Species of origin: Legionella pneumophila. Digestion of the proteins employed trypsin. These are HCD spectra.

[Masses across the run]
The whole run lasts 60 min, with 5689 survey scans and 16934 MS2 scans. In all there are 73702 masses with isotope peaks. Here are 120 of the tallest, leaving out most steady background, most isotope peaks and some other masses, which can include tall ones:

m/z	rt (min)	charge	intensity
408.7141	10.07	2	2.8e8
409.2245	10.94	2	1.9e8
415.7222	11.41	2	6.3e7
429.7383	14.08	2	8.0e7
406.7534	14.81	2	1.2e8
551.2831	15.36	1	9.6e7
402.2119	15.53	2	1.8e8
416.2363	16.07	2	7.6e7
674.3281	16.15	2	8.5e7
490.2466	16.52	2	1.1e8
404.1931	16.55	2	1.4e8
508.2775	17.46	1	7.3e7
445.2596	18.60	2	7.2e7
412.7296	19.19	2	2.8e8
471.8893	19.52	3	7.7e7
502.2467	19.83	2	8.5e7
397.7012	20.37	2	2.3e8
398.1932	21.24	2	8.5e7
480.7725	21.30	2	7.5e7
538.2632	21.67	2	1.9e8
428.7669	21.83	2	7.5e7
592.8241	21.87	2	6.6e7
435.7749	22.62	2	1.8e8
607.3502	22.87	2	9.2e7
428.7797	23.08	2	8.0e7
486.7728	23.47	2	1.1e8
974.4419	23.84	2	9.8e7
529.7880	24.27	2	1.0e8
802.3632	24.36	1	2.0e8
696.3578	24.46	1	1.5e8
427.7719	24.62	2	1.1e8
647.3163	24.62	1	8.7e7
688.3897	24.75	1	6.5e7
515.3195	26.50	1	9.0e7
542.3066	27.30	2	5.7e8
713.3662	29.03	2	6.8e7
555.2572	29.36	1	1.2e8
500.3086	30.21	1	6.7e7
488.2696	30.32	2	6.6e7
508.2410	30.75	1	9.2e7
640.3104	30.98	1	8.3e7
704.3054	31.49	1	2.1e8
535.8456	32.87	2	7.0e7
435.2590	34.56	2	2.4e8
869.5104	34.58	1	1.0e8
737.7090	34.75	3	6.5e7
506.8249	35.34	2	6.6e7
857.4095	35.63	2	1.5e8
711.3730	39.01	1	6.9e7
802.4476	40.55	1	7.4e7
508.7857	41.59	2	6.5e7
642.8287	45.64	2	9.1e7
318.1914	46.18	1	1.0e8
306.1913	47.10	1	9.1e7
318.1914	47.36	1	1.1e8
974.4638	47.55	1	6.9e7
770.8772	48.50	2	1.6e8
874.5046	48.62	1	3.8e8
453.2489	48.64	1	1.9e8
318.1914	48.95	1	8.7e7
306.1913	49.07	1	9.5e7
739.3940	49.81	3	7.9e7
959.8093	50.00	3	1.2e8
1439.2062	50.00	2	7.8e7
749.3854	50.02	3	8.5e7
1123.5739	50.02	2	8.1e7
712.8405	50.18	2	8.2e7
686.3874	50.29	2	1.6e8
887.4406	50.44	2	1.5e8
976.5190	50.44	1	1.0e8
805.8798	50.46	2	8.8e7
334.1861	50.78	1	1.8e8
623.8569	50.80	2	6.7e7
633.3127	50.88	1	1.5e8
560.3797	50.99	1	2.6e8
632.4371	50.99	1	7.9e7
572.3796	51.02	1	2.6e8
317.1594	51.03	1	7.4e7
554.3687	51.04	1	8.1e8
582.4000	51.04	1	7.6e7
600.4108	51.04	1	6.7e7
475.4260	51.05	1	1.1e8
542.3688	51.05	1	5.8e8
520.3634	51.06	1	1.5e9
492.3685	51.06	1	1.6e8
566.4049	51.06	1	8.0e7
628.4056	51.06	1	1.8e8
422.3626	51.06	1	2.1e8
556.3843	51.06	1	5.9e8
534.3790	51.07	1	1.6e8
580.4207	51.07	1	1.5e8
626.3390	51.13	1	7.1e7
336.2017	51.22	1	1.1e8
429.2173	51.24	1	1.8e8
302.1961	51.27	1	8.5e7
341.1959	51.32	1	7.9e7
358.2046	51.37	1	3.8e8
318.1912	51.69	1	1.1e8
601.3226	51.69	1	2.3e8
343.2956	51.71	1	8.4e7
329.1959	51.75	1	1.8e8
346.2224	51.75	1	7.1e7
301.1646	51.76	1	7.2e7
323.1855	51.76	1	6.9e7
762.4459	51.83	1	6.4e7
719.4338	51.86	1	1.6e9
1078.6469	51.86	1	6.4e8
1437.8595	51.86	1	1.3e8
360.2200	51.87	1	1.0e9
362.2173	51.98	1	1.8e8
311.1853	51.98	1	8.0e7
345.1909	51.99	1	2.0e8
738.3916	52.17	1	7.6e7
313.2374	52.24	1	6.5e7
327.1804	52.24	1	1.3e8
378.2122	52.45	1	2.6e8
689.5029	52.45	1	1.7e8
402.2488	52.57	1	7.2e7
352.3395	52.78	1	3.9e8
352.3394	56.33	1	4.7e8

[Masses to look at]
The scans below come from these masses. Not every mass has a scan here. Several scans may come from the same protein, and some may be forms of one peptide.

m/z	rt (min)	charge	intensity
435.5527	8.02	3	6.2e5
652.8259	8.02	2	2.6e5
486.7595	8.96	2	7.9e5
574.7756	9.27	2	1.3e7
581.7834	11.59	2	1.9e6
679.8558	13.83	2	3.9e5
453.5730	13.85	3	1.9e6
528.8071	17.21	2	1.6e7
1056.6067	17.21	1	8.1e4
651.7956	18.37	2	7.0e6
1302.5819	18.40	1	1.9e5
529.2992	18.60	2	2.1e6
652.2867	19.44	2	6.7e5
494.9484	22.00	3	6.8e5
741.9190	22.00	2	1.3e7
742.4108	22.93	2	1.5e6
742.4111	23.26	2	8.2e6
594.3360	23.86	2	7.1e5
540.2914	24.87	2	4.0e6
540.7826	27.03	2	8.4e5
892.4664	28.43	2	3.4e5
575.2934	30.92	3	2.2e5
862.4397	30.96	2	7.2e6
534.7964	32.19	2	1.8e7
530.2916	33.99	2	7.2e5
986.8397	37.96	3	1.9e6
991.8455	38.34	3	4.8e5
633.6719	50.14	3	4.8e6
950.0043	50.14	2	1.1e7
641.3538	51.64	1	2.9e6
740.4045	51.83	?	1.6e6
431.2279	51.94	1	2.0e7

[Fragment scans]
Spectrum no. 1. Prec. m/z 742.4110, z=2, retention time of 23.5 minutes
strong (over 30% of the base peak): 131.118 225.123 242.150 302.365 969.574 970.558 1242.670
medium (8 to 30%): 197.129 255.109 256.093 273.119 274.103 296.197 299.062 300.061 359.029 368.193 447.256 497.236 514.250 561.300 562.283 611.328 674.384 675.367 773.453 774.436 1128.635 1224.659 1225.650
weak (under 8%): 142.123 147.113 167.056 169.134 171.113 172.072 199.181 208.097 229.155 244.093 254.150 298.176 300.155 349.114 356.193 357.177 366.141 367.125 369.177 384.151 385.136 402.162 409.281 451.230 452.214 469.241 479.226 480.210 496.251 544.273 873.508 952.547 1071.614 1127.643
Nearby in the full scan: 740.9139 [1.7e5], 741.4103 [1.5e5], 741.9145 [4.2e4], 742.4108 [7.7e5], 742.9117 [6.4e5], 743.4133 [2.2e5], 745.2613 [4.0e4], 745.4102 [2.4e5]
Matched peaks: y1 +K = 147.113, y4 +NSV = 447.256, y5 +N[Deamidated] = 562.283, y6 +I = 675.367, y7 +V = 774.436, y8 +V = 873.508, y9 +P = 970.558, y10 +T = 1071.614, y11 +G = 1128.635, y12 +N = 1242.670, b2 +LQ = 242.150, b3 +N = 356.193, y2-NH3 = 229.155, y5-H2O = 544.273, y9-H2O = 952.547, y12-H2O = 1224.659, y12-NH3 = 1225.650, b2-NH3 = 225.123, b5-H2O = 496.251, b5-NH3 = 497.236, internal PV-CO = 169.134, internal NG = 172.072, internal PV = 197.129, internal NGT-H2O = 255.109, internal NGT = 273.119, internal PVV = 296.197, internal TPV = 298.176, internal PVVI = 409.281
Likeliest peptide: LQNGTPVVIN[Deamidated]NSVK [weak]; else LQN[Deamidated]GTPVVINNSVK [very weak]
Localization is not certain.
From: Efflux RND transporter periplasmic adaptor subunit (JBK99_12765, A0AAN5PQV9), if the peptide is right

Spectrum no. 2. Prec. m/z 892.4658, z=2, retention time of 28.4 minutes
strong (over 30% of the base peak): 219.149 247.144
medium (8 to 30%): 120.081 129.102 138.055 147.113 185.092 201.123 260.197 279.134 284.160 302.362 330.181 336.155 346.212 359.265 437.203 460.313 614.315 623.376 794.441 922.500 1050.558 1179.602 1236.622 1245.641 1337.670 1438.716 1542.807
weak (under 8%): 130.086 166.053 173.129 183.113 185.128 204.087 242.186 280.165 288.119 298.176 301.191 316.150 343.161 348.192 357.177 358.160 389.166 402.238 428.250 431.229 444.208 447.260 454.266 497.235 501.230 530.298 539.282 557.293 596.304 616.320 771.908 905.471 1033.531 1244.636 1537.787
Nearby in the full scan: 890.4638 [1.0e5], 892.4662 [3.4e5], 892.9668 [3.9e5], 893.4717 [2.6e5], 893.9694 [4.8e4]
Matched peaks: y1 +K = 147.113, y2 +I = 260.197, y3 +V = 359.265, y4 +T = 460.313, y5 +Y = 623.376, y7 +GN = 794.441, y8 +Q = 922.500, y9 +Q = 1050.558, y10 +E = 1179.602, y11 +G = 1236.622, y12 +T = 1337.670, y13 +T = 1438.716, y14 +V = 1537.787, b2 +VF = 247.144, b3 +V = 346.212, b4 +T = 447.260, y1-H2O = 129.102, y1-NH3 = 130.086, y2-H2O = 242.186, y8-NH3 = 905.471, y9-NH3 = 1033.531, b5-H2O = 530.298, a2 = 219.149, internal VT-CO = 173.129, internal VT-H2O = 183.113, internal VT = 201.123, internal TGE = 288.119, internal FVT-H2O = 330.181, internal FVT = 348.192, internal TTGE = 389.166, imm F = 120.081
Likeliest peptide: VFVTTGEQQGNYTVIK [very strong]
From: Efflux RND transporter periplasmic adaptor subunit (JBK99_12765, A0AAN5PQV9)

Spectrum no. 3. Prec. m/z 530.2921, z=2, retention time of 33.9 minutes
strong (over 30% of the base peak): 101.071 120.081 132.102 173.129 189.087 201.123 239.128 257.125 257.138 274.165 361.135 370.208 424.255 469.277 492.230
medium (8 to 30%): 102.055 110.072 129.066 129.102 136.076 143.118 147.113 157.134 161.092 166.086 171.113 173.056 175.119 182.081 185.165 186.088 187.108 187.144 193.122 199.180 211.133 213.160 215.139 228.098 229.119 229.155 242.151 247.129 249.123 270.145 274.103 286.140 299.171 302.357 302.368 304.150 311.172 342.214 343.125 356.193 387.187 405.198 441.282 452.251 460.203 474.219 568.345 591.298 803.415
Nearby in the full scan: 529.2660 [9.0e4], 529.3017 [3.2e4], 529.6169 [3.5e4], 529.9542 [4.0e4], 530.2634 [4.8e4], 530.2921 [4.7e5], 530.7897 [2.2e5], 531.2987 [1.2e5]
Matched peaks: y1 +L = 132.102, y2 +D = 247.129, y3 +G = 304.150, y4 +T = 405.198, y5 +S = 492.230, y6 +V = 591.298, b2 +AG = 129.066, b3 +Q = 257.125, b4 +L = 370.208, b5 +V = 469.277, b6 +V = 568.345, y2-H2O = 229.119, y3-H2O = 286.140, y4-H2O = 387.187, y5-H2O = 474.219, b5-NH3 = 452.251, a2 = 101.071, a4 = 342.214, a5 = 441.282, internal TGD = 274.103, internal GQL = 299.171, internal STGD = 361.135
Likeliest peptide: AGQLVVSTGDL [strong]
From: Efflux RND transporter periplasmic adaptor subunit (JBK99_12765, A0AAN5PQV9)

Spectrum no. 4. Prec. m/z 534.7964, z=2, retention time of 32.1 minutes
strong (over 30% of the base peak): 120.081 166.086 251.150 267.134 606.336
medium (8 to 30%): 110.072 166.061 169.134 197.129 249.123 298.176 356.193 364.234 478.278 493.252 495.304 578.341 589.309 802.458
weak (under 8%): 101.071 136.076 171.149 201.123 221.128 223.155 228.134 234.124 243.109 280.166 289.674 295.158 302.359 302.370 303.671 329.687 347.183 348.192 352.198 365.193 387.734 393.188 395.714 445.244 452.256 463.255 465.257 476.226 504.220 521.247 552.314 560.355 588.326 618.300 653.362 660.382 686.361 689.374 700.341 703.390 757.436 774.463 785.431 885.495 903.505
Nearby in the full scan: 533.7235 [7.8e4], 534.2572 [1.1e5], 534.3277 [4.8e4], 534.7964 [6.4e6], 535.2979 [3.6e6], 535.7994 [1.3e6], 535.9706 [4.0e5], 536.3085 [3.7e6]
Matched peaks: y1 +F = 166.086, y2 +T = 267.134, y4 +PV = 463.255, b2 +IH = 251.150, b3 +L = 364.234, b4 +N = 478.278, b5 +Q = 606.336, b5(2+) = 303.671, b6 +P = 703.390, b6(2+) = 352.198, b7 +V = 802.458, b8 +T = 903.505, b8(2+) = 452.256, y2-H2O = 249.123, y3-H2O = 348.192, y4-H2O = 445.244, b5-H2O = 588.326, b5-NH3 = 589.309, b5-NH3(2+) = 295.158, b6-NH3 = 686.361, b7-NH3 = 785.431, b8-H2O = 885.495, a2 = 223.155, a5 = 578.341, a7 = 774.463, internal PV-CO = 169.134, internal PV = 197.129, internal VT = 201.123, internal LN = 228.134, internal NQ = 243.109, internal PVT-H2O = 280.166, internal PVT = 298.176, internal LNQ = 356.193, internal HLN = 365.193, internal HLNQ = 493.252, imm Q = 101.071, imm H = 110.072, imm F = 120.081
Likeliest peptide: IHLNQPVTF [very strong]
From: Efflux RND transporter periplasmic adaptor subunit (JBK99_12765, A0AAN5PQV9)

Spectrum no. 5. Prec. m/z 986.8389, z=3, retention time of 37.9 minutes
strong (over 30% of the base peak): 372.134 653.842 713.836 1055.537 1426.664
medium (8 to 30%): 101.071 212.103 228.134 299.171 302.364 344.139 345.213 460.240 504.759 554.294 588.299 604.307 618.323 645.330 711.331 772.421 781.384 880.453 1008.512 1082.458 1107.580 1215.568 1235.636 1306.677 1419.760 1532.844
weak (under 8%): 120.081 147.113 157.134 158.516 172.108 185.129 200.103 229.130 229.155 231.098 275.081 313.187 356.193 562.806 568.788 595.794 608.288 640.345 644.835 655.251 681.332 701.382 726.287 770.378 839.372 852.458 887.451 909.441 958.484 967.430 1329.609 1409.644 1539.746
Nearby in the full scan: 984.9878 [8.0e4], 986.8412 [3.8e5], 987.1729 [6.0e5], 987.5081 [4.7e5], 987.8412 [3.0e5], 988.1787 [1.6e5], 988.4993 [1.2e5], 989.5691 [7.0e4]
Matched peaks: y1 +K = 147.113, y3 +PT = 345.213, y4 +D = 460.240, y5 +Q = 588.299, y6 +I = 701.382, y7 +A = 772.421, y8 +D = 887.451, y9 +A = 958.484, y10 +P = 1055.537, y11 +C[Carbamidomethyl] = 1215.568, y11(2+) = 608.288, y12 +N = 1329.609, y13 +P = 1426.664, y13(2+) = 713.836, y14 +L = 1539.746, y14(2+) = 770.378, b7 = 781.384, b8 +V = 880.453, b9 +Q = 1008.512, b9(2+) = 504.759, b10 +V = 1107.580, b10(2+) = 554.294, b11 +Q = 1235.636, b11(2+) = 618.323, b12 +A = 1306.677, b12(2+) = 653.842, b13 +L = 1419.760, b14 +L = 1532.844, y13-NH3 = 1409.644, b12-H2O(2+) = 644.835, b12-NH3(2+) = 645.330, a8 = 852.458, internal AL-CO = 157.134, internal QA-CO = 172.108, internal AL = 185.129, internal QA = 200.103, internal PN = 212.103, internal VQ = 228.134, internal NC[Carbamidomethyl] = 275.081, internal VQA = 299.171, internal QAL = 313.187, internal QVQ = 356.193, internal PNC[Carbamidomethyl] = 372.134, internal PNC[Carbamidomethyl]PAD = 655.251, imm Q = 101.071
Likeliest peptide: VDLTTHNVQVQALLPNC[Carbamidomethyl]PADAIQDPTK [very strong]
From: Efflux RND transporter periplasmic adaptor subunit (JBK99_12765, A0AAN5PQV9)

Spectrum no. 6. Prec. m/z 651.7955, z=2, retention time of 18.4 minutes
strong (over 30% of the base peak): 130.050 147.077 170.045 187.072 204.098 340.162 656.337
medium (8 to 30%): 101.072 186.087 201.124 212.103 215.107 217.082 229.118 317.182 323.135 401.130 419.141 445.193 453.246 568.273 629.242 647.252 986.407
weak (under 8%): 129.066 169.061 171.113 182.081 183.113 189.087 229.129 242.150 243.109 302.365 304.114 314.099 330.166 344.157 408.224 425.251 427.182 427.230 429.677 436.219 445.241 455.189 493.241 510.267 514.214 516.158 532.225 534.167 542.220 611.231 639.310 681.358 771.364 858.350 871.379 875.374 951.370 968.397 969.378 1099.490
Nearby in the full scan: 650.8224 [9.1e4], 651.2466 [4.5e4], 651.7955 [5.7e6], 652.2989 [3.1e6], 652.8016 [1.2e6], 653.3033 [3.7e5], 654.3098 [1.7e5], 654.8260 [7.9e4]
Matched peaks: y1 +Q = 147.077, y2 +G = 204.098, y3 +L = 317.182, y4 +Q = 445.241, y6 +PN = 656.337, y7 +D = 771.364, b2 +LD = 229.118, b3 +T = 330.166, b4 +D = 445.193, b5 +S = 532.225, b6 +D = 647.252, b8 +PN = 858.350, b9 +Q = 986.407, b10 +L = 1099.490, y1-H2O = 129.066, y1-NH3 = 130.050, y2-H2O = 186.087, y2-NH3 = 187.072, y4-H2O = 427.230, y6-NH3 = 639.310, b4-H2O = 427.182, b5-H2O = 514.214, b6-H2O = 629.242, b9-H2O = 968.397, b9-NH3 = 969.378, a2 = 201.124, internal LG = 171.113, internal DT-CO = 189.087, internal PN = 212.103, internal DT = 217.082, internal QL = 242.150, internal NQ = 243.109, internal TDS = 304.114, internal PNQ = 340.162, internal DTDS = 419.141, internal PNQL = 453.246, internal DPNQ = 455.189, internal PNQLG = 510.267, imm Q = 101.072
Likeliest peptide: LDTDSDPNQLGQ [very strong]
From: Efflux RND transporter periplasmic adaptor subunit (JBK99_12765, A0AAN5PQV9)

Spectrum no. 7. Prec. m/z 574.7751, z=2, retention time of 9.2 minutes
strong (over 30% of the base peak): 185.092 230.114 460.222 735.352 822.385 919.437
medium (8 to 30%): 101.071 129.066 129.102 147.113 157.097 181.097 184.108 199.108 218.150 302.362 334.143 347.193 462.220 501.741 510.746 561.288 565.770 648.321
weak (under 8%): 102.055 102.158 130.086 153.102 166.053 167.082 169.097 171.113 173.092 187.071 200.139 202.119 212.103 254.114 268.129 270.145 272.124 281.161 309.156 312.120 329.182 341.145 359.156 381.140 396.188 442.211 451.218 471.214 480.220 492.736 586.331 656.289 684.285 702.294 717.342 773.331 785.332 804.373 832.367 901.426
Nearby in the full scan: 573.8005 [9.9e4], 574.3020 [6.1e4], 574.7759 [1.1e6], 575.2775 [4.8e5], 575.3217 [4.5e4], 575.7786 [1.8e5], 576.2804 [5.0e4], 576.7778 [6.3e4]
Matched peaks: y1 +K = 147.113, y2 +A = 218.150, y3 +E = 347.193, y4 +D = 462.220, y5 +V = 561.288, y6 +S = 648.321, y7 +S = 735.352, y8 +S = 822.385, y9 +P = 919.437, y9(2+) = 460.222, y10(2+) +T = 510.746, b2 +GA = 129.066, b3 +T = 230.114, y1-H2O = 129.102, y1-NH3 = 130.086, y2-H2O = 200.139, y3-H2O = 329.182, y7-H2O = 717.342, y8-H2O = 804.373, y9-H2O = 901.426, y9-H2O(2+) = 451.218, y10-H2O(2+) = 501.741, b3-H2O = 212.103, b4-H2O = 309.156, b5-H2O = 396.188, a2 = 101.071, a3 = 202.119, p-H2O(2+) = 565.770, internal PS-CO = 157.097, internal PS-H2O = 167.082, internal TP-CO = 171.113, internal AT = 173.092, internal TP-H2O = 181.097, internal PS = 185.092, internal TP = 199.108, internal PSS-H2O = 254.114, internal ATP = 270.145, internal PSS = 272.124, internal PSSS = 359.156, imm E = 102.055
Likeliest peptide: GATPSSSVDEAK [very strong]
From: Efflux RND transporter periplasmic adaptor subunit (JBK99_12765, A0AAN5PQV9)

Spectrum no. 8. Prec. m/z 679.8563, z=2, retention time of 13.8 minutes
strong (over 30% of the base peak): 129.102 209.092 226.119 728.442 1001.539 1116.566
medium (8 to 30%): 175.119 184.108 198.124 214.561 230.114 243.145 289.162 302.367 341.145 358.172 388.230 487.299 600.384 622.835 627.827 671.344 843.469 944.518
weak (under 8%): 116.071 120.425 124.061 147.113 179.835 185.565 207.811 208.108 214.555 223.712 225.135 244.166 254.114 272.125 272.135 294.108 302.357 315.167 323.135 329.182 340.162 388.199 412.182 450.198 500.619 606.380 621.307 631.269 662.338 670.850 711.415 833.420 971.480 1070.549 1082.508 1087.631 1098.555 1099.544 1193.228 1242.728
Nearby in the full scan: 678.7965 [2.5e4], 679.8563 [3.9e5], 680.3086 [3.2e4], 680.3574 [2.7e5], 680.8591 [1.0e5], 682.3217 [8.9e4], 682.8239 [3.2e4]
Matched peaks: y1 +R = 175.119, y2 +N = 289.162, y3 +V = 388.230, y4 +V = 487.299, y5 +L = 600.384, y6 +Q = 728.442, y7 +D = 843.469, y8 +T = 944.518, y9 +G = 1001.539, y10 +D = 1116.566, y11(2+) +K = 622.835, b2 +NK = 243.145, b3 +D = 358.172, b6 +GTD = 631.269, b9 +QLV = 971.480, b10 +V = 1070.549, y2-NH3 = 272.135, y6-NH3 = 711.415, y10-H2O = 1098.555, y10-NH3 = 1099.544, b2-H2O = 225.135, b2-NH3 = 226.119, b3-H2O = 340.162, b3-NH3 = 341.145, p-H2O(2+) = 670.850, p-NH3(2+) = 671.344
Likeliest peptide: NKDGTDQLVVNR [very strong]
From: Efflux RND transporter periplasmic adaptor subunit (JBK99_12765, A0AAN5PQV9)

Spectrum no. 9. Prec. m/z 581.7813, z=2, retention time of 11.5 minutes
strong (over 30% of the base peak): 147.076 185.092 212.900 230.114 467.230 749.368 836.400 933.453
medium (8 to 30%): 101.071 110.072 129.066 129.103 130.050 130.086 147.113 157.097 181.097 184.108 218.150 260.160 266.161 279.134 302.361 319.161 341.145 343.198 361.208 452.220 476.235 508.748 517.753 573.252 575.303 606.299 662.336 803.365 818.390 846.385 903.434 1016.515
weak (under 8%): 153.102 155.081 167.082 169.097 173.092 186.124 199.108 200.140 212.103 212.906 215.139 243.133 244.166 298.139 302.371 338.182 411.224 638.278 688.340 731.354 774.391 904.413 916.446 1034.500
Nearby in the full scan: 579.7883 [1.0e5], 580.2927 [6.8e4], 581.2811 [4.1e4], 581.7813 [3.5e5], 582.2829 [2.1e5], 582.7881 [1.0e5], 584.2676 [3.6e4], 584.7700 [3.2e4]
Relative to scan 7, this peptide measures about 14.01 Da heavier. Shared peaks include scan 7's b2, b3, y1 and y2. Shifted by that mass: that scan's y3 to 361.208, y4 to 476.235, y5 to 575.303, y6 to 662.336, y7 to 749.368.
Matched peaks: y1 +K = 147.113, y2 +A = 218.150, y3 +E[Methyl] = 361.208, y4 +D = 476.235, y5 +V = 575.303, y6 +S = 662.336, y7 +S = 749.368, y8 +S = 836.400, y9 +P = 933.453, y9(2+) = 467.230, y10 +T = 1034.500, y10(2+) = 517.753, b2 +GA = 129.066, b3 +T = 230.114, y1-H2O = 129.103, y1-NH3 = 130.086, y2-H2O = 200.140, y3-H2O = 343.198, y7-H2O = 731.354, y8-H2O = 818.390, y10-H2O(2+) = 508.748, b3-H2O = 212.103, a2 = 101.071, internal AT-H2O = 155.081, internal PS-CO = 157.097, internal PS-H2O = 167.082, internal AT = 173.092, internal TP-H2O = 181.097, internal PS = 185.092, internal TP = 199.108, internal PSSSVD = 573.252
Likeliest peptide: GATPSSSVDE[Methyl]AK [strong]
From: Efflux RND transporter periplasmic adaptor subunit (JBK99_12765, A0AAN5PQV9)

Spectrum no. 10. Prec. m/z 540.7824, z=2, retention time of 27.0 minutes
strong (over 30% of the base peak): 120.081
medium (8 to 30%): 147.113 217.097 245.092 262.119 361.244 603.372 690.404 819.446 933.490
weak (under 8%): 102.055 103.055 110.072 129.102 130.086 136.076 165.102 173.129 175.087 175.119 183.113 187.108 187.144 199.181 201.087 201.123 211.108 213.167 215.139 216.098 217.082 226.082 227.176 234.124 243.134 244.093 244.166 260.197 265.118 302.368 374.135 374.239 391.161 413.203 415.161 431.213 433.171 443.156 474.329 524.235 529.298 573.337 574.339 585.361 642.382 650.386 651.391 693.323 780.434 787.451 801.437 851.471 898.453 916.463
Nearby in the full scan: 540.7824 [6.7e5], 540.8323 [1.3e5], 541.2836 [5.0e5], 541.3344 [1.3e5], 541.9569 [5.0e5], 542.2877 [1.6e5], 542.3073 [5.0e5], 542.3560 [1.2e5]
Matched peaks: y1 +K = 147.113, y2 +L = 260.197, y3 +T = 361.244, y4 +L = 474.329, y5 +E = 603.372, y6 +S = 690.404, y7 +Q[Deamidated] = 819.446, y8 +N = 933.490, b2 +FN = 262.119, b3 +Q[Deamidated] = 391.161, y1-H2O = 129.102, y1-NH3 = 130.086, y5-H2O = 585.361, y7-H2O = 801.437, y8-NH3 = 916.463, b2-NH3 = 245.092, b3-NH3 = 374.135, a2 = 234.124, internal LT-CO = 187.144, internal LT = 215.139, internal NQ[Deamidated]-CO = 216.098, internal Q[Deamidated]S = 217.082, internal EL = 243.134, internal NQ[Deamidated] = 244.093, internal SELT = 431.213, imm E = 102.055, imm F = 120.081
Likeliest peptide: FNQ[Deamidated]SELTLK [very strong]
From: Efflux RND transporter periplasmic adaptor subunit (JBK99_12765, A0AAN5PQV9)

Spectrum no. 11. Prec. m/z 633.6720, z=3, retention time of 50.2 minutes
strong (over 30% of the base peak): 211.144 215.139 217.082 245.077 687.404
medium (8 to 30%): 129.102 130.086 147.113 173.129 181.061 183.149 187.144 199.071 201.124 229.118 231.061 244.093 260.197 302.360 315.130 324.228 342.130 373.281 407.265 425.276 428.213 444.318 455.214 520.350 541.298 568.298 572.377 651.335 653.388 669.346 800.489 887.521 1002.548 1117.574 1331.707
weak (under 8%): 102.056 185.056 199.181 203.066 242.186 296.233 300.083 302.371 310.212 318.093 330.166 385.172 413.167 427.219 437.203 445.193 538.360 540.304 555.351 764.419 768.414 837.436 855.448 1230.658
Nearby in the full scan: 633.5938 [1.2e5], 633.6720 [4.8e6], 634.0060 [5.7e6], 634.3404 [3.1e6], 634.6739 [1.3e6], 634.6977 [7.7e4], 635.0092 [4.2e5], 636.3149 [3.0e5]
Matched peaks: y1 +K = 147.113, y2 +L = 260.197, y3 +L = 373.281, y3(2+) = 187.144, y4 +A = 444.318, y5 +Q = 572.377, y6 +D = 687.404, y7 +I = 800.489, y8 +S = 887.521, y9 +D = 1002.548, y10 +D = 1117.574, y11 +I = 1230.658, y12 +T = 1331.707, b2 +DE = 245.077, b3 +P = 342.130, b4 +L = 455.214, b5 +I = 568.298, b6 +T = 669.346, y1-H2O = 129.102, y1-NH3 = 130.086, y2-H2O = 242.186, y5-NH3 = 555.351, b4-H2O = 437.203, b6-H2O = 651.335, b7-H2O = 764.419, a2 = 217.082, a4 = 427.219, a5 = 540.304, internal SI-CO = 173.129, internal PL-CO = 183.149, internal DS-H2O = 185.056, internal SI = 201.124, internal DS = 203.066, internal PL = 211.144, internal IT = 215.139, internal ID = 229.118, internal DD = 231.061, internal DQ = 244.093, internal DDS-H2O = 300.083, internal DQA = 315.130, internal DDS = 318.093, internal PLI = 324.228, internal TID = 330.166, internal PLIT = 425.276, internal IDQA = 428.213, internal TIDD = 445.193, internal PLITI = 538.360, internal PLITID = 653.388, imm E = 102.056
Likeliest peptide: DEPLITIDDSIDQALLK [very strong]
From: Efflux RND transporter periplasmic adaptor subunit (JBK99_12765, A0AAN5PQV9)

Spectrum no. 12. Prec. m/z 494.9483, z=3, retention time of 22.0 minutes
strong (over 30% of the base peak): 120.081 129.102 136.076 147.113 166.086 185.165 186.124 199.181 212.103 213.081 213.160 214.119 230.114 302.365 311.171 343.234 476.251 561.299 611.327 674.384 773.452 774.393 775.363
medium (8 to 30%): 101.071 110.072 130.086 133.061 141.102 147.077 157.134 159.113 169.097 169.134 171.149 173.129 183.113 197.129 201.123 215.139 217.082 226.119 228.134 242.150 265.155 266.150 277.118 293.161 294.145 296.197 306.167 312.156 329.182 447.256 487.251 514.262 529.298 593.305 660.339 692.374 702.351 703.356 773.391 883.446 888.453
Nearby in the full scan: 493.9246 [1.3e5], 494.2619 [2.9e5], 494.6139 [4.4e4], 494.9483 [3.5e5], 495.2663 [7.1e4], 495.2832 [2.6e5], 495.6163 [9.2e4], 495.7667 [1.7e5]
Matched peaks: y1 +K = 147.113, y4 +NSV = 447.256, y5 +N = 561.299, y6 +I = 674.384, y7 +V = 773.452, b2 +LQ = 242.150, b5 +NGT = 514.262, y1-H2O = 129.102, y1-NH3 = 130.086, y6-NH3(2+) = 329.182, b6-H2O = 593.305, b7-H2O = 692.374, internal PVV = 296.197, imm Q = 101.071
Likeliest peptide: LQNGTPVVINNSVK [very strong]
From: Efflux RND transporter periplasmic adaptor subunit (JBK99_12765, A0AAN5PQV9)

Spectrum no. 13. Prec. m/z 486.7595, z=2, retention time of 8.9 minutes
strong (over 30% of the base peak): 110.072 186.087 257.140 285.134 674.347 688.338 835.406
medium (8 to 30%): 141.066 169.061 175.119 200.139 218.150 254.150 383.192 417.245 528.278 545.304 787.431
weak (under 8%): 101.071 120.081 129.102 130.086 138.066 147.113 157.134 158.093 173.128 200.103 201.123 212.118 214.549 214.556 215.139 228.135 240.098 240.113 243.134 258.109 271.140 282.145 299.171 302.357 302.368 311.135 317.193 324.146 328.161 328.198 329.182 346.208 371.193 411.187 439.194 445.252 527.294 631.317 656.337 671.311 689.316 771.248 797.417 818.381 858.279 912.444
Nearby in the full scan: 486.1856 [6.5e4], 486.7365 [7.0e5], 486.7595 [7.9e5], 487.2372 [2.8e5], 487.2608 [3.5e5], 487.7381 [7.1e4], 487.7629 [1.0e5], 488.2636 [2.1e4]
Matched peaks: y1 +K = 147.113, y2 +A = 218.150, y3 +Q = 346.208, y4 +A = 417.245, y5 +Q = 545.304, y6 +Q[Deamidated] = 674.347, y7 +L = 787.431, b2 +AN = 186.087, b3 +L = 299.171, y1-H2O = 129.102, y1-NH3 = 130.086, y2-H2O = 200.139, y2-NH3 = 201.123, y3-H2O = 328.198, y3-NH3 = 329.182, y5-NH3 = 528.278, b2-NH3 = 169.061, b3-NH3 = 282.145, b4-NH3 = 411.187, a2 = 158.093, internal AQA = 271.140, internal QAQ = 328.161, internal LQ[Deamidated]Q = 371.193, imm Q = 101.071
Likeliest peptide: ANLQ[Deamidated]QAQAK [very strong]
From: Efflux RND transporter periplasmic adaptor subunit (JBK99_12765, A0AAN5PQV9)

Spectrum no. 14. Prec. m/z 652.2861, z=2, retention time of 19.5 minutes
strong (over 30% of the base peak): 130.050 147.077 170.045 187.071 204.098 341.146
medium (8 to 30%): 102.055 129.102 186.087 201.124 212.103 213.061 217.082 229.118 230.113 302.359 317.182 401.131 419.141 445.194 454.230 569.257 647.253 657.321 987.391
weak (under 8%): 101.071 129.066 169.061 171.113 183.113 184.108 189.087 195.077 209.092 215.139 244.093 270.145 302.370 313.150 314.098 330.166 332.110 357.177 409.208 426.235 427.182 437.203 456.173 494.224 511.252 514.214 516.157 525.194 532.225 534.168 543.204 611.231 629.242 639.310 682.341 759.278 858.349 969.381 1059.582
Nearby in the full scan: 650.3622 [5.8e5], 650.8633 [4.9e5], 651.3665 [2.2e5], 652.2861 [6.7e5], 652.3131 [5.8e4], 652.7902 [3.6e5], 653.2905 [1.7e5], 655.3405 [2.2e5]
Against scan 6, this peptide measures about 0.98 Da heavier. Shared peaks include that scan's b3, b4, b5, b6, b8, y1, y2 and y3. Shifted by that mass: that scan's b9 to 987.391, y6 to 657.321.
Matched peaks: y1 +Q = 147.077, y2 +G = 204.098, y3 +L = 317.182, y6 +PNQ[Deamidated] = 657.321, b2 +LD = 229.118, b3 +T = 330.166, b4 +D = 445.194, b5 +S = 532.225, b6 +D = 647.253, b8 +PN = 858.349, b9 +Q[Deamidated] = 987.391, y1-H2O = 129.066, y1-NH3 = 130.050, y2-H2O = 186.087, y2-NH3 = 187.071, b4-H2O = 427.182, b5-H2O = 514.214, b6-H2O = 629.242, b9-H2O = 969.381, a2 = 201.124, internal LG = 171.113, internal PN-CO = 184.108, internal DT-CO = 189.087, internal PN = 212.103, internal DT = 217.082, internal NQ[Deamidated] = 244.093, internal DTD-H2O = 314.098, internal DTD = 332.110, internal PNQ[Deamidated] = 341.146, internal NQ[Deamidated]L = 357.177, internal DTDS = 419.141, internal PNQ[Deamidated]L = 454.230, internal DPNQ[Deamidated] = 456.173, internal PNQ[Deamidated]LG = 511.252, imm Q = 101.071
Likeliest peptide: LDTDSDPNQ[Deamidated]LGQ [strong]; else LDTDSDPN[Deamidated]QLGQ [very weak]
Localization is not certain.
From: Efflux RND transporter periplasmic adaptor subunit (JBK99_12765, A0AAN5PQV9)

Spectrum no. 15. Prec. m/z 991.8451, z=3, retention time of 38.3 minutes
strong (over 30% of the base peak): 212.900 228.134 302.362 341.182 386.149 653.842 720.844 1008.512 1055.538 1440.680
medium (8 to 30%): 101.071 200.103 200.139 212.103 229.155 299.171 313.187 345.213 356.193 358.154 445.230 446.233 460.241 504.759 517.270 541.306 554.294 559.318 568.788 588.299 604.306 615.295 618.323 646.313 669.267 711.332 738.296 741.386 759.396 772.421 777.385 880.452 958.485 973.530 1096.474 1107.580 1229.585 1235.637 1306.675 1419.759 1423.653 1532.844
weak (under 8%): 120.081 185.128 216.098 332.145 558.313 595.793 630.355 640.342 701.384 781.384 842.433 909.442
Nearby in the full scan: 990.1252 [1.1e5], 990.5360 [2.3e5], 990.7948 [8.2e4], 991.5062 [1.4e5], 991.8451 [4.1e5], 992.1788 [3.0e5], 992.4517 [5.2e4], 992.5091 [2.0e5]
Matched peaks: y3 +PTK = 345.213, y11 = 1229.585, y11(2+) = 615.295, y13 +PN = 1440.680, y13(2+) = 720.844, y14(2+) +L = 777.385, y26(3+) = 958.485, b7 = 781.384, b8 +V = 880.452, b9 +Q = 1008.512, b9(2+) = 504.759, b10 +V = 1107.580, b10(2+) = 554.294, b11 +Q = 1235.637, b11(2+) = 618.323, b12 +A = 1306.675, b12(2+) = 653.842, b13 +L = 1419.759, b14 +L = 1532.844, y13-NH3 = 1423.653, b13-H2O(2+) = 701.384, internal VQA = 299.171, internal QAL = 313.187, internal QVQ = 356.193, imm Q = 101.071
Likeliest peptide: VDLTTHNVQVQALLPNC[Carbamidomethyl]PADAIQEPTK at M+1 [strong]
From: a variant or close relative of Efflux RND transporter periplasmic adaptor subunit (JBK99_12765, A0AAN5PQV9)

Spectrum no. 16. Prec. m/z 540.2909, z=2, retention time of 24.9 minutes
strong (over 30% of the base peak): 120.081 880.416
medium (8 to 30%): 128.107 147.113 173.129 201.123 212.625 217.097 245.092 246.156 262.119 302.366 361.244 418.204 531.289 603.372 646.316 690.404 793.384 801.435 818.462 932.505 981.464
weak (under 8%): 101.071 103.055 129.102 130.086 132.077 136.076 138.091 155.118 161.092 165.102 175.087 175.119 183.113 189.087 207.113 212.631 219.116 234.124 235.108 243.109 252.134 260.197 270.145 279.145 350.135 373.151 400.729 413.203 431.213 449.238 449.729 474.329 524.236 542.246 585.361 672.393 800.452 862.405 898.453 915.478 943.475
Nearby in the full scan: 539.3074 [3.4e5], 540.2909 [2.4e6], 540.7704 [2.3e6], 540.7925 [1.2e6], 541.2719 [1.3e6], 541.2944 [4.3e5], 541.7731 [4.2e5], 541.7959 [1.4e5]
Against scan 10, the neutral mass is about 0.98 Da lighter. Shared peaks include that scan's b2, y1, y2, y3, y4, y5 and y6. Shifted by that mass: scan 10's y7 to 818.462, y8 to 932.505.
Matched peaks: y1 +K = 147.113, y2 +L = 260.197, y3 +T = 361.244, y4 +L = 474.329, y5 +E = 603.372, y6 +S = 690.404, y7 +Q = 818.462, y8 +N = 932.505, b2 +FN = 262.119, y1-H2O = 129.102, y1-NH3 = 130.086, y5-H2O = 585.361, y6-H2O = 672.393, y7-H2O = 800.452, y7-NH3 = 801.435, y7-H2O(2+) = 400.729, y8-NH3 = 915.478, b2-NH3 = 245.092, b3-NH3 = 373.151, a2 = 234.124, p-H2O(2+) = 531.289, internal NQ = 243.109, internal SELT = 431.213, imm Q = 101.071, imm F = 120.081
Likeliest peptide: FNQSELTLK [very strong]
From: Efflux RND transporter periplasmic adaptor subunit (JBK99_12765, A0AAN5PQV9)
Likely interfering peptide: VTSFDIGDAR, 2+, precursor 540.77. Ions: y1 = 175.119, b2 = 201.123, y2 = 246.156, y4 = 418.204, y6 = 646.316, y7 = 793.384, y8 = 880.416, y9 = 981.464

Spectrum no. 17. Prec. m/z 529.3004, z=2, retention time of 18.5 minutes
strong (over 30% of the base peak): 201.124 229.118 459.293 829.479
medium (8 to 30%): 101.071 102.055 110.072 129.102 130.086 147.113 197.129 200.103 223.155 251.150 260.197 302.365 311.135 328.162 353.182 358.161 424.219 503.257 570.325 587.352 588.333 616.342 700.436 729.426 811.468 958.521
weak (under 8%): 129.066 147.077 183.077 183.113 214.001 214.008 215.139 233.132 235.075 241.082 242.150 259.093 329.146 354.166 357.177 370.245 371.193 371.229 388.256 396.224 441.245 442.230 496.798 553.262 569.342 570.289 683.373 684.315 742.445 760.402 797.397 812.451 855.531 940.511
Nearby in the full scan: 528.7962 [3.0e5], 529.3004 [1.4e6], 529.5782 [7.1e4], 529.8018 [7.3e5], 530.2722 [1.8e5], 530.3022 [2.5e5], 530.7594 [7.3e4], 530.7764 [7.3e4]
Matched peaks: y1 +K = 147.113, y2 +I = 260.197, y3 +Q = 388.256, y4 +A = 459.293, y5 +Q = 587.352, y6 +I = 700.436, y7 +Q[Deamidated] = 829.479, y8 +E = 958.521, b2 +VE = 229.118, b3 +Q[Deamidated] = 358.161, y1-H2O = 129.102, y1-NH3 = 130.086, y3-H2O = 370.245, y3-NH3 = 371.229, y5-NH3 = 570.325, y7-NH3 = 812.451, y8-H2O = 940.511, a2 = 201.124, internal QA = 200.103, internal EQ[Deamidated]-H2O = 241.082, internal IQ = 242.150, internal EQ[Deamidated] = 259.093, internal QAQ = 328.162, internal Q[Deamidated]IQ = 371.193, internal IQAQ = 441.245, internal Q[Deamidated]IQA = 442.230, imm Q = 101.071, imm E = 102.055
Likeliest peptide: VEQ[Deamidated]IQAQIK [very strong]
From: Efflux RND transporter periplasmic adaptor subunit (JBK99_12765, A0AAN5PQV9)

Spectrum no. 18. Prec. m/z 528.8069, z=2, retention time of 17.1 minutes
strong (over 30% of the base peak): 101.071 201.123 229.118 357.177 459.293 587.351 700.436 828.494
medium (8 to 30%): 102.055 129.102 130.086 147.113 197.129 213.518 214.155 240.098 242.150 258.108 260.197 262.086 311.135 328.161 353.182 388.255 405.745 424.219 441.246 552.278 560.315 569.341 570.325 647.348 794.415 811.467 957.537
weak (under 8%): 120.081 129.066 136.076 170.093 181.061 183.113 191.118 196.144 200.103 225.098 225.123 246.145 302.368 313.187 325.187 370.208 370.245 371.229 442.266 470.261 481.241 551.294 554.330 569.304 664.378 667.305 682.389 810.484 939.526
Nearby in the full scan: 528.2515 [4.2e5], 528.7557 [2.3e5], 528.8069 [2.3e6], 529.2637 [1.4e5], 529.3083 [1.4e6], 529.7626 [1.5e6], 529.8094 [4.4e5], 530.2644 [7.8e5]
Relative to scan 17, the neutral mass is about 0.99 Da lighter. Recurring here: scan 17's b2, y1, y2, y3, y4, y5 and y6. Shifted by that mass: that scan's b3 to 357.177, y7 to 828.494, y8 to 957.537.
Matched peaks: y1 +K = 147.113, y2 +I = 260.197, y3 +Q = 388.255, y4 +A = 459.293, y5 +Q = 587.351, y6 +I = 700.436, y7 +Q = 828.494, y8 +E = 957.537, b2 +VE = 229.118, b3 +Q = 357.177, b4 +I = 470.261, y1-H2O = 129.102, y1-NH3 = 130.086, y3-H2O = 370.245, y3-NH3 = 371.229, y4-NH3 = 442.266, y5-NH3 = 570.325, y7-NH3 = 811.467, y8-H2O = 939.526, a2 = 201.123, internal QA = 200.103, internal QI-CO = 214.155, internal EQ-H2O = 240.098, internal QI = 242.150, internal EQ = 258.108, internal IQA = 313.187, internal QAQ = 328.161, internal QIQ = 370.208, internal QIQA = 441.246, imm Q = 101.071, imm E = 102.055
Likeliest peptide: VEQIQAQIK [very strong]
From: Efflux RND transporter periplasmic adaptor subunit (JBK99_12765, A0AAN5PQV9)

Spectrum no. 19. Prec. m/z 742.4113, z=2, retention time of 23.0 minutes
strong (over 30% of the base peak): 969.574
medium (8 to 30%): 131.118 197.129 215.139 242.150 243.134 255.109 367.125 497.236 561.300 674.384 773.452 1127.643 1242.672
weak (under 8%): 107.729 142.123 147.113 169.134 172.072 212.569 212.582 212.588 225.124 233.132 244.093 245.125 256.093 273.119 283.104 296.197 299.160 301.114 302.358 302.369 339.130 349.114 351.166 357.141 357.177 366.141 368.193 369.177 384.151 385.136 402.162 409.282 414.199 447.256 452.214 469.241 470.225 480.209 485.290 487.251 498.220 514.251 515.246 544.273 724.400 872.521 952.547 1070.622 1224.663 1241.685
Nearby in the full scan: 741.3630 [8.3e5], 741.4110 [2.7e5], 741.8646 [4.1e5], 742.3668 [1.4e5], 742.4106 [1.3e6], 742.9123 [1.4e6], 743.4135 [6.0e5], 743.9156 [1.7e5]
Relative to scan 12, the neutral mass is about 0.98 Da heavier. The peaks in common include that scan's b2, y1, y4, y5, y6 and y7. Shifted by that mass: scan 12's b5 to 515.246.
Matched peaks: y1 +K = 147.113, y4 +NSV = 447.256, y5 +N = 561.300, y6 +I = 674.384, y7 +V = 773.452, y8 +V = 872.521, y9 +P = 969.574, y9(2+) = 485.290, y10 +T = 1070.622, y11 +G = 1127.643, y12 +N[Deamidated] = 1242.672, b2 +LQ = 242.150, b3 +N[Deamidated] = 357.177, b4 +G = 414.199, b5 +T = 515.246, y5-NH3 = 544.273, y9-NH3 = 952.547, y12-H2O = 1224.663, b2-NH3 = 225.124, b5-H2O = 497.236, b5-NH3 = 498.220, a5 = 487.251, internal PV-CO = 169.134, internal PV = 197.129, internal QN[Deamidated] = 244.093, internal PVV = 296.197, internal QN[Deamidated]G = 301.114, internal QN[Deamidated]GT = 402.162, internal PVVI = 409.282
Likeliest peptide: LQN[Deamidated]GTPVVINNSVK [strong]
From: Efflux RND transporter periplasmic adaptor subunit (JBK99_12765, A0AAN5PQV9)

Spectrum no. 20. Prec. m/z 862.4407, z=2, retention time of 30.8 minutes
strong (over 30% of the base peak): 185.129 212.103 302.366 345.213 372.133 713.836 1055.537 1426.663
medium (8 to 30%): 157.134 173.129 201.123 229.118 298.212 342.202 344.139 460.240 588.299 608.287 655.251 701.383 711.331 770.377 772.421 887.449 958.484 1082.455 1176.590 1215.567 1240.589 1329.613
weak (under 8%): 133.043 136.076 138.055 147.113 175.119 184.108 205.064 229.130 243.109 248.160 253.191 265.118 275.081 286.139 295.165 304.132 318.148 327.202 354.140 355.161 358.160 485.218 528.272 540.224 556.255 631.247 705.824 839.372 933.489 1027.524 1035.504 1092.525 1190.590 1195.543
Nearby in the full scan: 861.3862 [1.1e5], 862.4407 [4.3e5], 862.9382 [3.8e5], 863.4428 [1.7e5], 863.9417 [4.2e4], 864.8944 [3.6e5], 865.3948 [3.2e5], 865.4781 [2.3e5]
Compared with scan 5, this peptide measures about 1234.63 Da lighter. The peaks in common include scan 5's y9, y10, y11, y11(2+), y12, y13, y13(2+) and y14(2+). Moved by the same mass: scan 5's b13 to 185.129 (b2 here), b14 to 298.212 (b3 here).
Matched peaks: y1 +K = 147.113, y2 +T = 248.160, y3 +P = 345.213, y4 +D = 460.240, y5 +Q = 588.299, y6 +I = 701.383, y7 +A = 772.421, y8 +D = 887.449, y9 +A = 958.484, y10 +P = 1055.537, y10(2+) = 528.272, y11 +C[Carbamidomethyl] = 1215.567, y11(2+) = 608.287, y12 +N = 1329.613, y13 +P = 1426.663, y13(2+) = 713.836, y14(2+) +L = 770.377, b2 +AL = 185.129, b3 +L = 298.212, y3-H2O = 327.202, a2 = 157.134, internal PN-CO = 184.108, internal PN = 212.103, internal NC[Carbamidomethyl] = 275.081, internal PADA = 355.161, internal PNC[Carbamidomethyl] = 372.133, internal LPNC[Carbamidomethyl] = 485.218, internal PNC[Carbamidomethyl]PA = 540.224, internal PNC[Carbamidomethyl]PAD = 655.251, imm C(cam) = 133.043
Likeliest peptide: ALLPNC[Carbamidomethyl]PADAIQDPTK [very strong]
From: Efflux RND transporter periplasmic adaptor subunit (JBK99_12765, A0AAN5PQV9)

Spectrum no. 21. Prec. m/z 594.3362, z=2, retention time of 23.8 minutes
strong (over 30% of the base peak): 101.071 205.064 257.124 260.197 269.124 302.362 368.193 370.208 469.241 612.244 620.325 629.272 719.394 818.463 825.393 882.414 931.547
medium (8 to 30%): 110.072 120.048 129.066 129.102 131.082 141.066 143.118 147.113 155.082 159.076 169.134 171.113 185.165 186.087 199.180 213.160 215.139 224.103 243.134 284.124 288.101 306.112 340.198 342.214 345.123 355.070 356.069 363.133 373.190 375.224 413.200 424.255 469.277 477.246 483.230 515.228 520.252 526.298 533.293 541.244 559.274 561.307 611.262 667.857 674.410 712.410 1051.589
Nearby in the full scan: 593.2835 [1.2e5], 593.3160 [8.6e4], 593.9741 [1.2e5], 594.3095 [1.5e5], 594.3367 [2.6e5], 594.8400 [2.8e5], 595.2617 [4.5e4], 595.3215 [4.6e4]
Against scan 3, the neutral mass is about 128.09 Da heavier. Shared peaks include scan 3's b2, b3, b4 and b5. Moved by the same mass: scan 3's y1 to 260.197 (y2 here), y2 to 375.224 (y3 here), y4 to 533.293 (y5 here), y5 to 620.325 (y6 here), y6 to 719.394 (y7 here).
Matched peaks: y1 +K = 147.113, y2 +L = 260.197, y3 +D = 375.224, y5 +TG = 533.293, y6 +S = 620.325, y7 +V = 719.394, y8 +V = 818.463, y9 +L = 931.547, b2 +AG = 129.066, b3 +Q = 257.124, b4 +L = 370.208, b5 +V = 469.277, y1-H2O = 129.102, a2 = 101.071, a4 = 342.214
Likeliest peptide: AGQLVVSTGDLK [very strong]
From: Efflux RND transporter periplasmic adaptor subunit (JBK99_12765, A0AAN5PQV9)

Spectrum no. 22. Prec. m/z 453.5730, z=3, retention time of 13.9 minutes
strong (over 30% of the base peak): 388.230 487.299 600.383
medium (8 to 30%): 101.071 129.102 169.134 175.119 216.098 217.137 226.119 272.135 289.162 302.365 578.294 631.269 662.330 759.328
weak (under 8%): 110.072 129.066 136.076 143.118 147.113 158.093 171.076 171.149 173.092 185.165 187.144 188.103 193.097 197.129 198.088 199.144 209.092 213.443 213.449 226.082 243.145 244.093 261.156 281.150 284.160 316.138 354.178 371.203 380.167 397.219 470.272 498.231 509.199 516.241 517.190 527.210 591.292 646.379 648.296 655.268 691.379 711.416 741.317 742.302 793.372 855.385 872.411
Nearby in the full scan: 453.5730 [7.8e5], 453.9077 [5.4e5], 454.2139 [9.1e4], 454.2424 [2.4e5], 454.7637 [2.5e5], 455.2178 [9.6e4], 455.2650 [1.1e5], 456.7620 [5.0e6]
The same neutral mass as scan 8, in a different charge state and at about the same time. The peaks in common include scan 8's b2, b6, y1, y2, y3, y4 and y5.
Matched peaks: y1 +R = 175.119, y2 +N = 289.162, y3 +V = 388.230, y4 +V = 487.299, y5 +L = 600.383, b2 +NK = 243.145, b5 +DGT = 516.241, b6 +D = 631.269, b6(2+) = 316.138, b7 +Q = 759.328, b7(2+) = 380.167, b8 +L = 872.411, y1-NH3 = 158.093, y2-NH3 = 272.135, y3-NH3 = 371.203, y4-NH3 = 470.272, y6-NH3 = 711.416, b2-NH3 = 226.119, b3-NH3(2+) = 171.076, b5-H2O = 498.231, b7-H2O = 741.317, b7-NH3 = 742.302, b8-NH3 = 855.385, internal VV-CO = 171.149, internal VV = 199.144, internal DQ-CO = 216.098, internal DQ = 244.093, imm Q = 101.071
Likeliest peptide: NKDGTDQLVVNR [strong]
From: Efflux RND transporter periplasmic adaptor subunit (JBK99_12765, A0AAN5PQV9)

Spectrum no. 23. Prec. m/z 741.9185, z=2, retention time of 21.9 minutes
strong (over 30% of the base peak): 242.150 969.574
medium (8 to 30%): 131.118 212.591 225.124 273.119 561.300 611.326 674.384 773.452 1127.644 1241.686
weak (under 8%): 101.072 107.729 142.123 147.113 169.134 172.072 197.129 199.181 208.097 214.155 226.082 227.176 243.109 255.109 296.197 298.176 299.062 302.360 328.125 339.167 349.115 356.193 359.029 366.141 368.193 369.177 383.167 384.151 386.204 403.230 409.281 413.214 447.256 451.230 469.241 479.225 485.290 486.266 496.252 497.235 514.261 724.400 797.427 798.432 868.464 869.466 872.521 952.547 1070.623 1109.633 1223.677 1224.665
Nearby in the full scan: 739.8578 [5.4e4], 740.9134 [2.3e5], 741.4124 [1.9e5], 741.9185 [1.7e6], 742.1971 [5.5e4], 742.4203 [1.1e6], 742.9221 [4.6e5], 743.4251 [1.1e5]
The same neutral mass as scan 12, in a different charge state and at about the same time. Shared peaks include that scan's b2, b5, y1, y4, y5, y6 and y7.
Matched peaks: y1 +K = 147.113, y4 +NSV = 447.256, y5 +N = 561.300, y6 +I = 674.384, y7 +V = 773.452, y8 +V = 872.521, y9 +P = 969.574, y9(2+) = 485.290, y10 +T = 1070.623, y11 +G = 1127.644, y12 +N = 1241.686, b2 +LQ = 242.150, b3 +N = 356.193, b4 +G = 413.214, b5 +T = 514.261, y9-NH3 = 952.547, y11-H2O = 1109.633, y12-H2O = 1223.677, y12-NH3 = 1224.665, b2-NH3 = 225.124, b3-NH3 = 339.167, b5-H2O = 496.252, b5-NH3 = 497.235, a2 = 214.155, a5 = 486.266, internal PV-CO = 169.134, internal NG = 172.072, internal PV = 197.129, internal QN = 243.109, internal NGT-H2O = 255.109, internal NGT = 273.119, internal PVV = 296.197, internal TPV = 298.176, internal PVVI = 409.281, imm Q = 101.072
Likeliest peptide: LQNGTPVVINNSVK [very strong]
From: Efflux RND transporter periplasmic adaptor subunit (JBK99_12765, A0AAN5PQV9)

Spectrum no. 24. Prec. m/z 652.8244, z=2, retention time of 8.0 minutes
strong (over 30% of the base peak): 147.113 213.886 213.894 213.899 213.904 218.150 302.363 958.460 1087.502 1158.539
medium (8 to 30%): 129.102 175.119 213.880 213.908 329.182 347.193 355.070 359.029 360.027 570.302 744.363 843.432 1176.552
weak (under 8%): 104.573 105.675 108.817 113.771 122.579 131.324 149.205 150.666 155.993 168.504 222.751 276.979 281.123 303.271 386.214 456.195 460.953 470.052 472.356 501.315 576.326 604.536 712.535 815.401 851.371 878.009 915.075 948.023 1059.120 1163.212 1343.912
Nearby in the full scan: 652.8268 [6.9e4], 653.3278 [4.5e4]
Relative to scan 7, the neutral mass is about 156.10 Da heavier. Recurring here: scan 7's y1, y2 and y3. Moved by the same mass: scan 7's b3 to 386.214 (b4 here).
Matched peaks: y1 +K = 147.113, y2 +A = 218.150, y3 +E = 347.193, b4 = 386.214, b6 +PS = 570.302, b8 +SS = 744.363, b9 +V = 843.432, b10 +D = 958.460, b11 +E = 1087.502, b12 +A = 1158.539, y1-H2O = 129.102, y3-H2O = 329.182
Likeliest peptide: RGATPSSSVDEAK [very strong]
From: Efflux RND transporter periplasmic adaptor subunit (JBK99_12765, A0AAN5PQV9)

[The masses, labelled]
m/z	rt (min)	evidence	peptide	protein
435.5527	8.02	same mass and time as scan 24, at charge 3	RGATPSSSVDEAK	Efflux RND transporter periplasmic adaptor subunit (A0AAN5PQV9)
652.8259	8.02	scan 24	RGATPSSSVDEAK	Efflux RND transporter periplasmic adaptor subunit (A0AAN5PQV9)
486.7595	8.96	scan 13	ANLQ[Deamidated]QAQAK	Efflux RND transporter periplasmic adaptor subunit (A0AAN5PQV9)
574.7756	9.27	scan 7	GATPSSSVDEAK	Efflux RND transporter periplasmic adaptor subunit (A0AAN5PQV9)
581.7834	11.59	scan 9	GATPSSSVDE[Methyl]AK	Efflux RND transporter periplasmic adaptor subunit (A0AAN5PQV9)
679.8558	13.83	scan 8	NKDGTDQLVVNR	Efflux RND transporter periplasmic adaptor subunit (A0AAN5PQV9)
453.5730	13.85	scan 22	NKDGTDQLVVNR	Efflux RND transporter periplasmic adaptor subunit (A0AAN5PQV9)
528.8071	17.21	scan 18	VEQIQAQIK	Efflux RND transporter periplasmic adaptor subunit (A0AAN5PQV9)
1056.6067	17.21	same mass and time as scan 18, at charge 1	VEQIQAQIK	Efflux RND transporter periplasmic adaptor subunit (A0AAN5PQV9)
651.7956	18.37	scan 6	LDTDSDPNQLGQ	Efflux RND transporter periplasmic adaptor subunit (A0AAN5PQV9)
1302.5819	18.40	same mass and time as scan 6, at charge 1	LDTDSDPNQLGQ	Efflux RND transporter periplasmic adaptor subunit (A0AAN5PQV9)
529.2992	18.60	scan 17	VEQ[Deamidated]IQAQIK	Efflux RND transporter periplasmic adaptor subunit (A0AAN5PQV9)
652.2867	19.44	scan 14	LDTDSDPNQ[Deamidated]LGQ (site uncertain)	Efflux RND transporter periplasmic adaptor subunit (A0AAN5PQV9)
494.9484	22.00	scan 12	LQNGTPVVINNSVK	Efflux RND transporter periplasmic adaptor subunit (A0AAN5PQV9)
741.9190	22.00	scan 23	LQNGTPVVINNSVK	Efflux RND transporter periplasmic adaptor subunit (A0AAN5PQV9)
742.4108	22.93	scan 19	LQN[Deamidated]GTPVVINNSVK	Efflux RND transporter periplasmic adaptor subunit (A0AAN5PQV9)
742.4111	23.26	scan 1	LQNGTPVVIN[Deamidated]NSVK (only a guess)	Efflux RND transporter periplasmic adaptor subunit (A0AAN5PQV9), if the peptide is right
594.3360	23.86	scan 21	AGQLVVSTGDLK	Efflux RND transporter periplasmic adaptor subunit (A0AAN5PQV9)
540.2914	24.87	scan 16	FNQSELTLK	Efflux RND transporter periplasmic adaptor subunit (A0AAN5PQV9)
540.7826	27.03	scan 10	FNQ[Deamidated]SELTLK	Efflux RND transporter periplasmic adaptor subunit (A0AAN5PQV9)
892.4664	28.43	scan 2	VFVTTGEQQGNYTVIK	Efflux RND transporter periplasmic adaptor subunit (A0AAN5PQV9)
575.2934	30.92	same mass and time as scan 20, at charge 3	ALLPNC[Carbamidomethyl]PADAIQDPTK	Efflux RND transporter periplasmic adaptor subunit (A0AAN5PQV9)
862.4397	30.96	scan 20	ALLPNC[Carbamidomethyl]PADAIQDPTK	Efflux RND transporter periplasmic adaptor subunit (A0AAN5PQV9)
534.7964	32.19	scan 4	IHLNQPVTF	Efflux RND transporter periplasmic adaptor subunit (A0AAN5PQV9)
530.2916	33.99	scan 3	AGQLVVSTGDL	Efflux RND transporter periplasmic adaptor subunit (A0AAN5PQV9)
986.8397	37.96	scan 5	VDLTTHNVQVQALLPNC[Carbamidomethyl]PADAIQDPTK	Efflux RND transporter periplasmic adaptor subunit (A0AAN5PQV9)
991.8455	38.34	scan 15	VDLTTHNVQVQALLPNC[Carbamidomethyl]PADAIQEPTK at M+1	a variant or close relative of Efflux RND transporter periplasmic adaptor subunit (A0AAN5PQV9)
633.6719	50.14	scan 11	DEPLITIDDSIDQALLK	Efflux RND transporter periplasmic adaptor subunit (A0AAN5PQV9)
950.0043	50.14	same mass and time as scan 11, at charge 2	DEPLITIDDSIDQALLK	Efflux RND transporter periplasmic adaptor subunit (A0AAN5PQV9)
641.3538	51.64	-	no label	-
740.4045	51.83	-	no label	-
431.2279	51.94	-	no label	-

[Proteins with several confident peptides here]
- Scans 2, 3, 4, 5, 6, 7, 8, 9, 10, 11, 12, 13, 14, 15, 16, 17, 18, 19, 20, 21, 22, 23 and 24: 16 peptides of Efflux RND transporter periplasmic adaptor subunit (JBK99_12765, A0AAN5PQV9) or of its close relatives. Scan 1 may belong here too.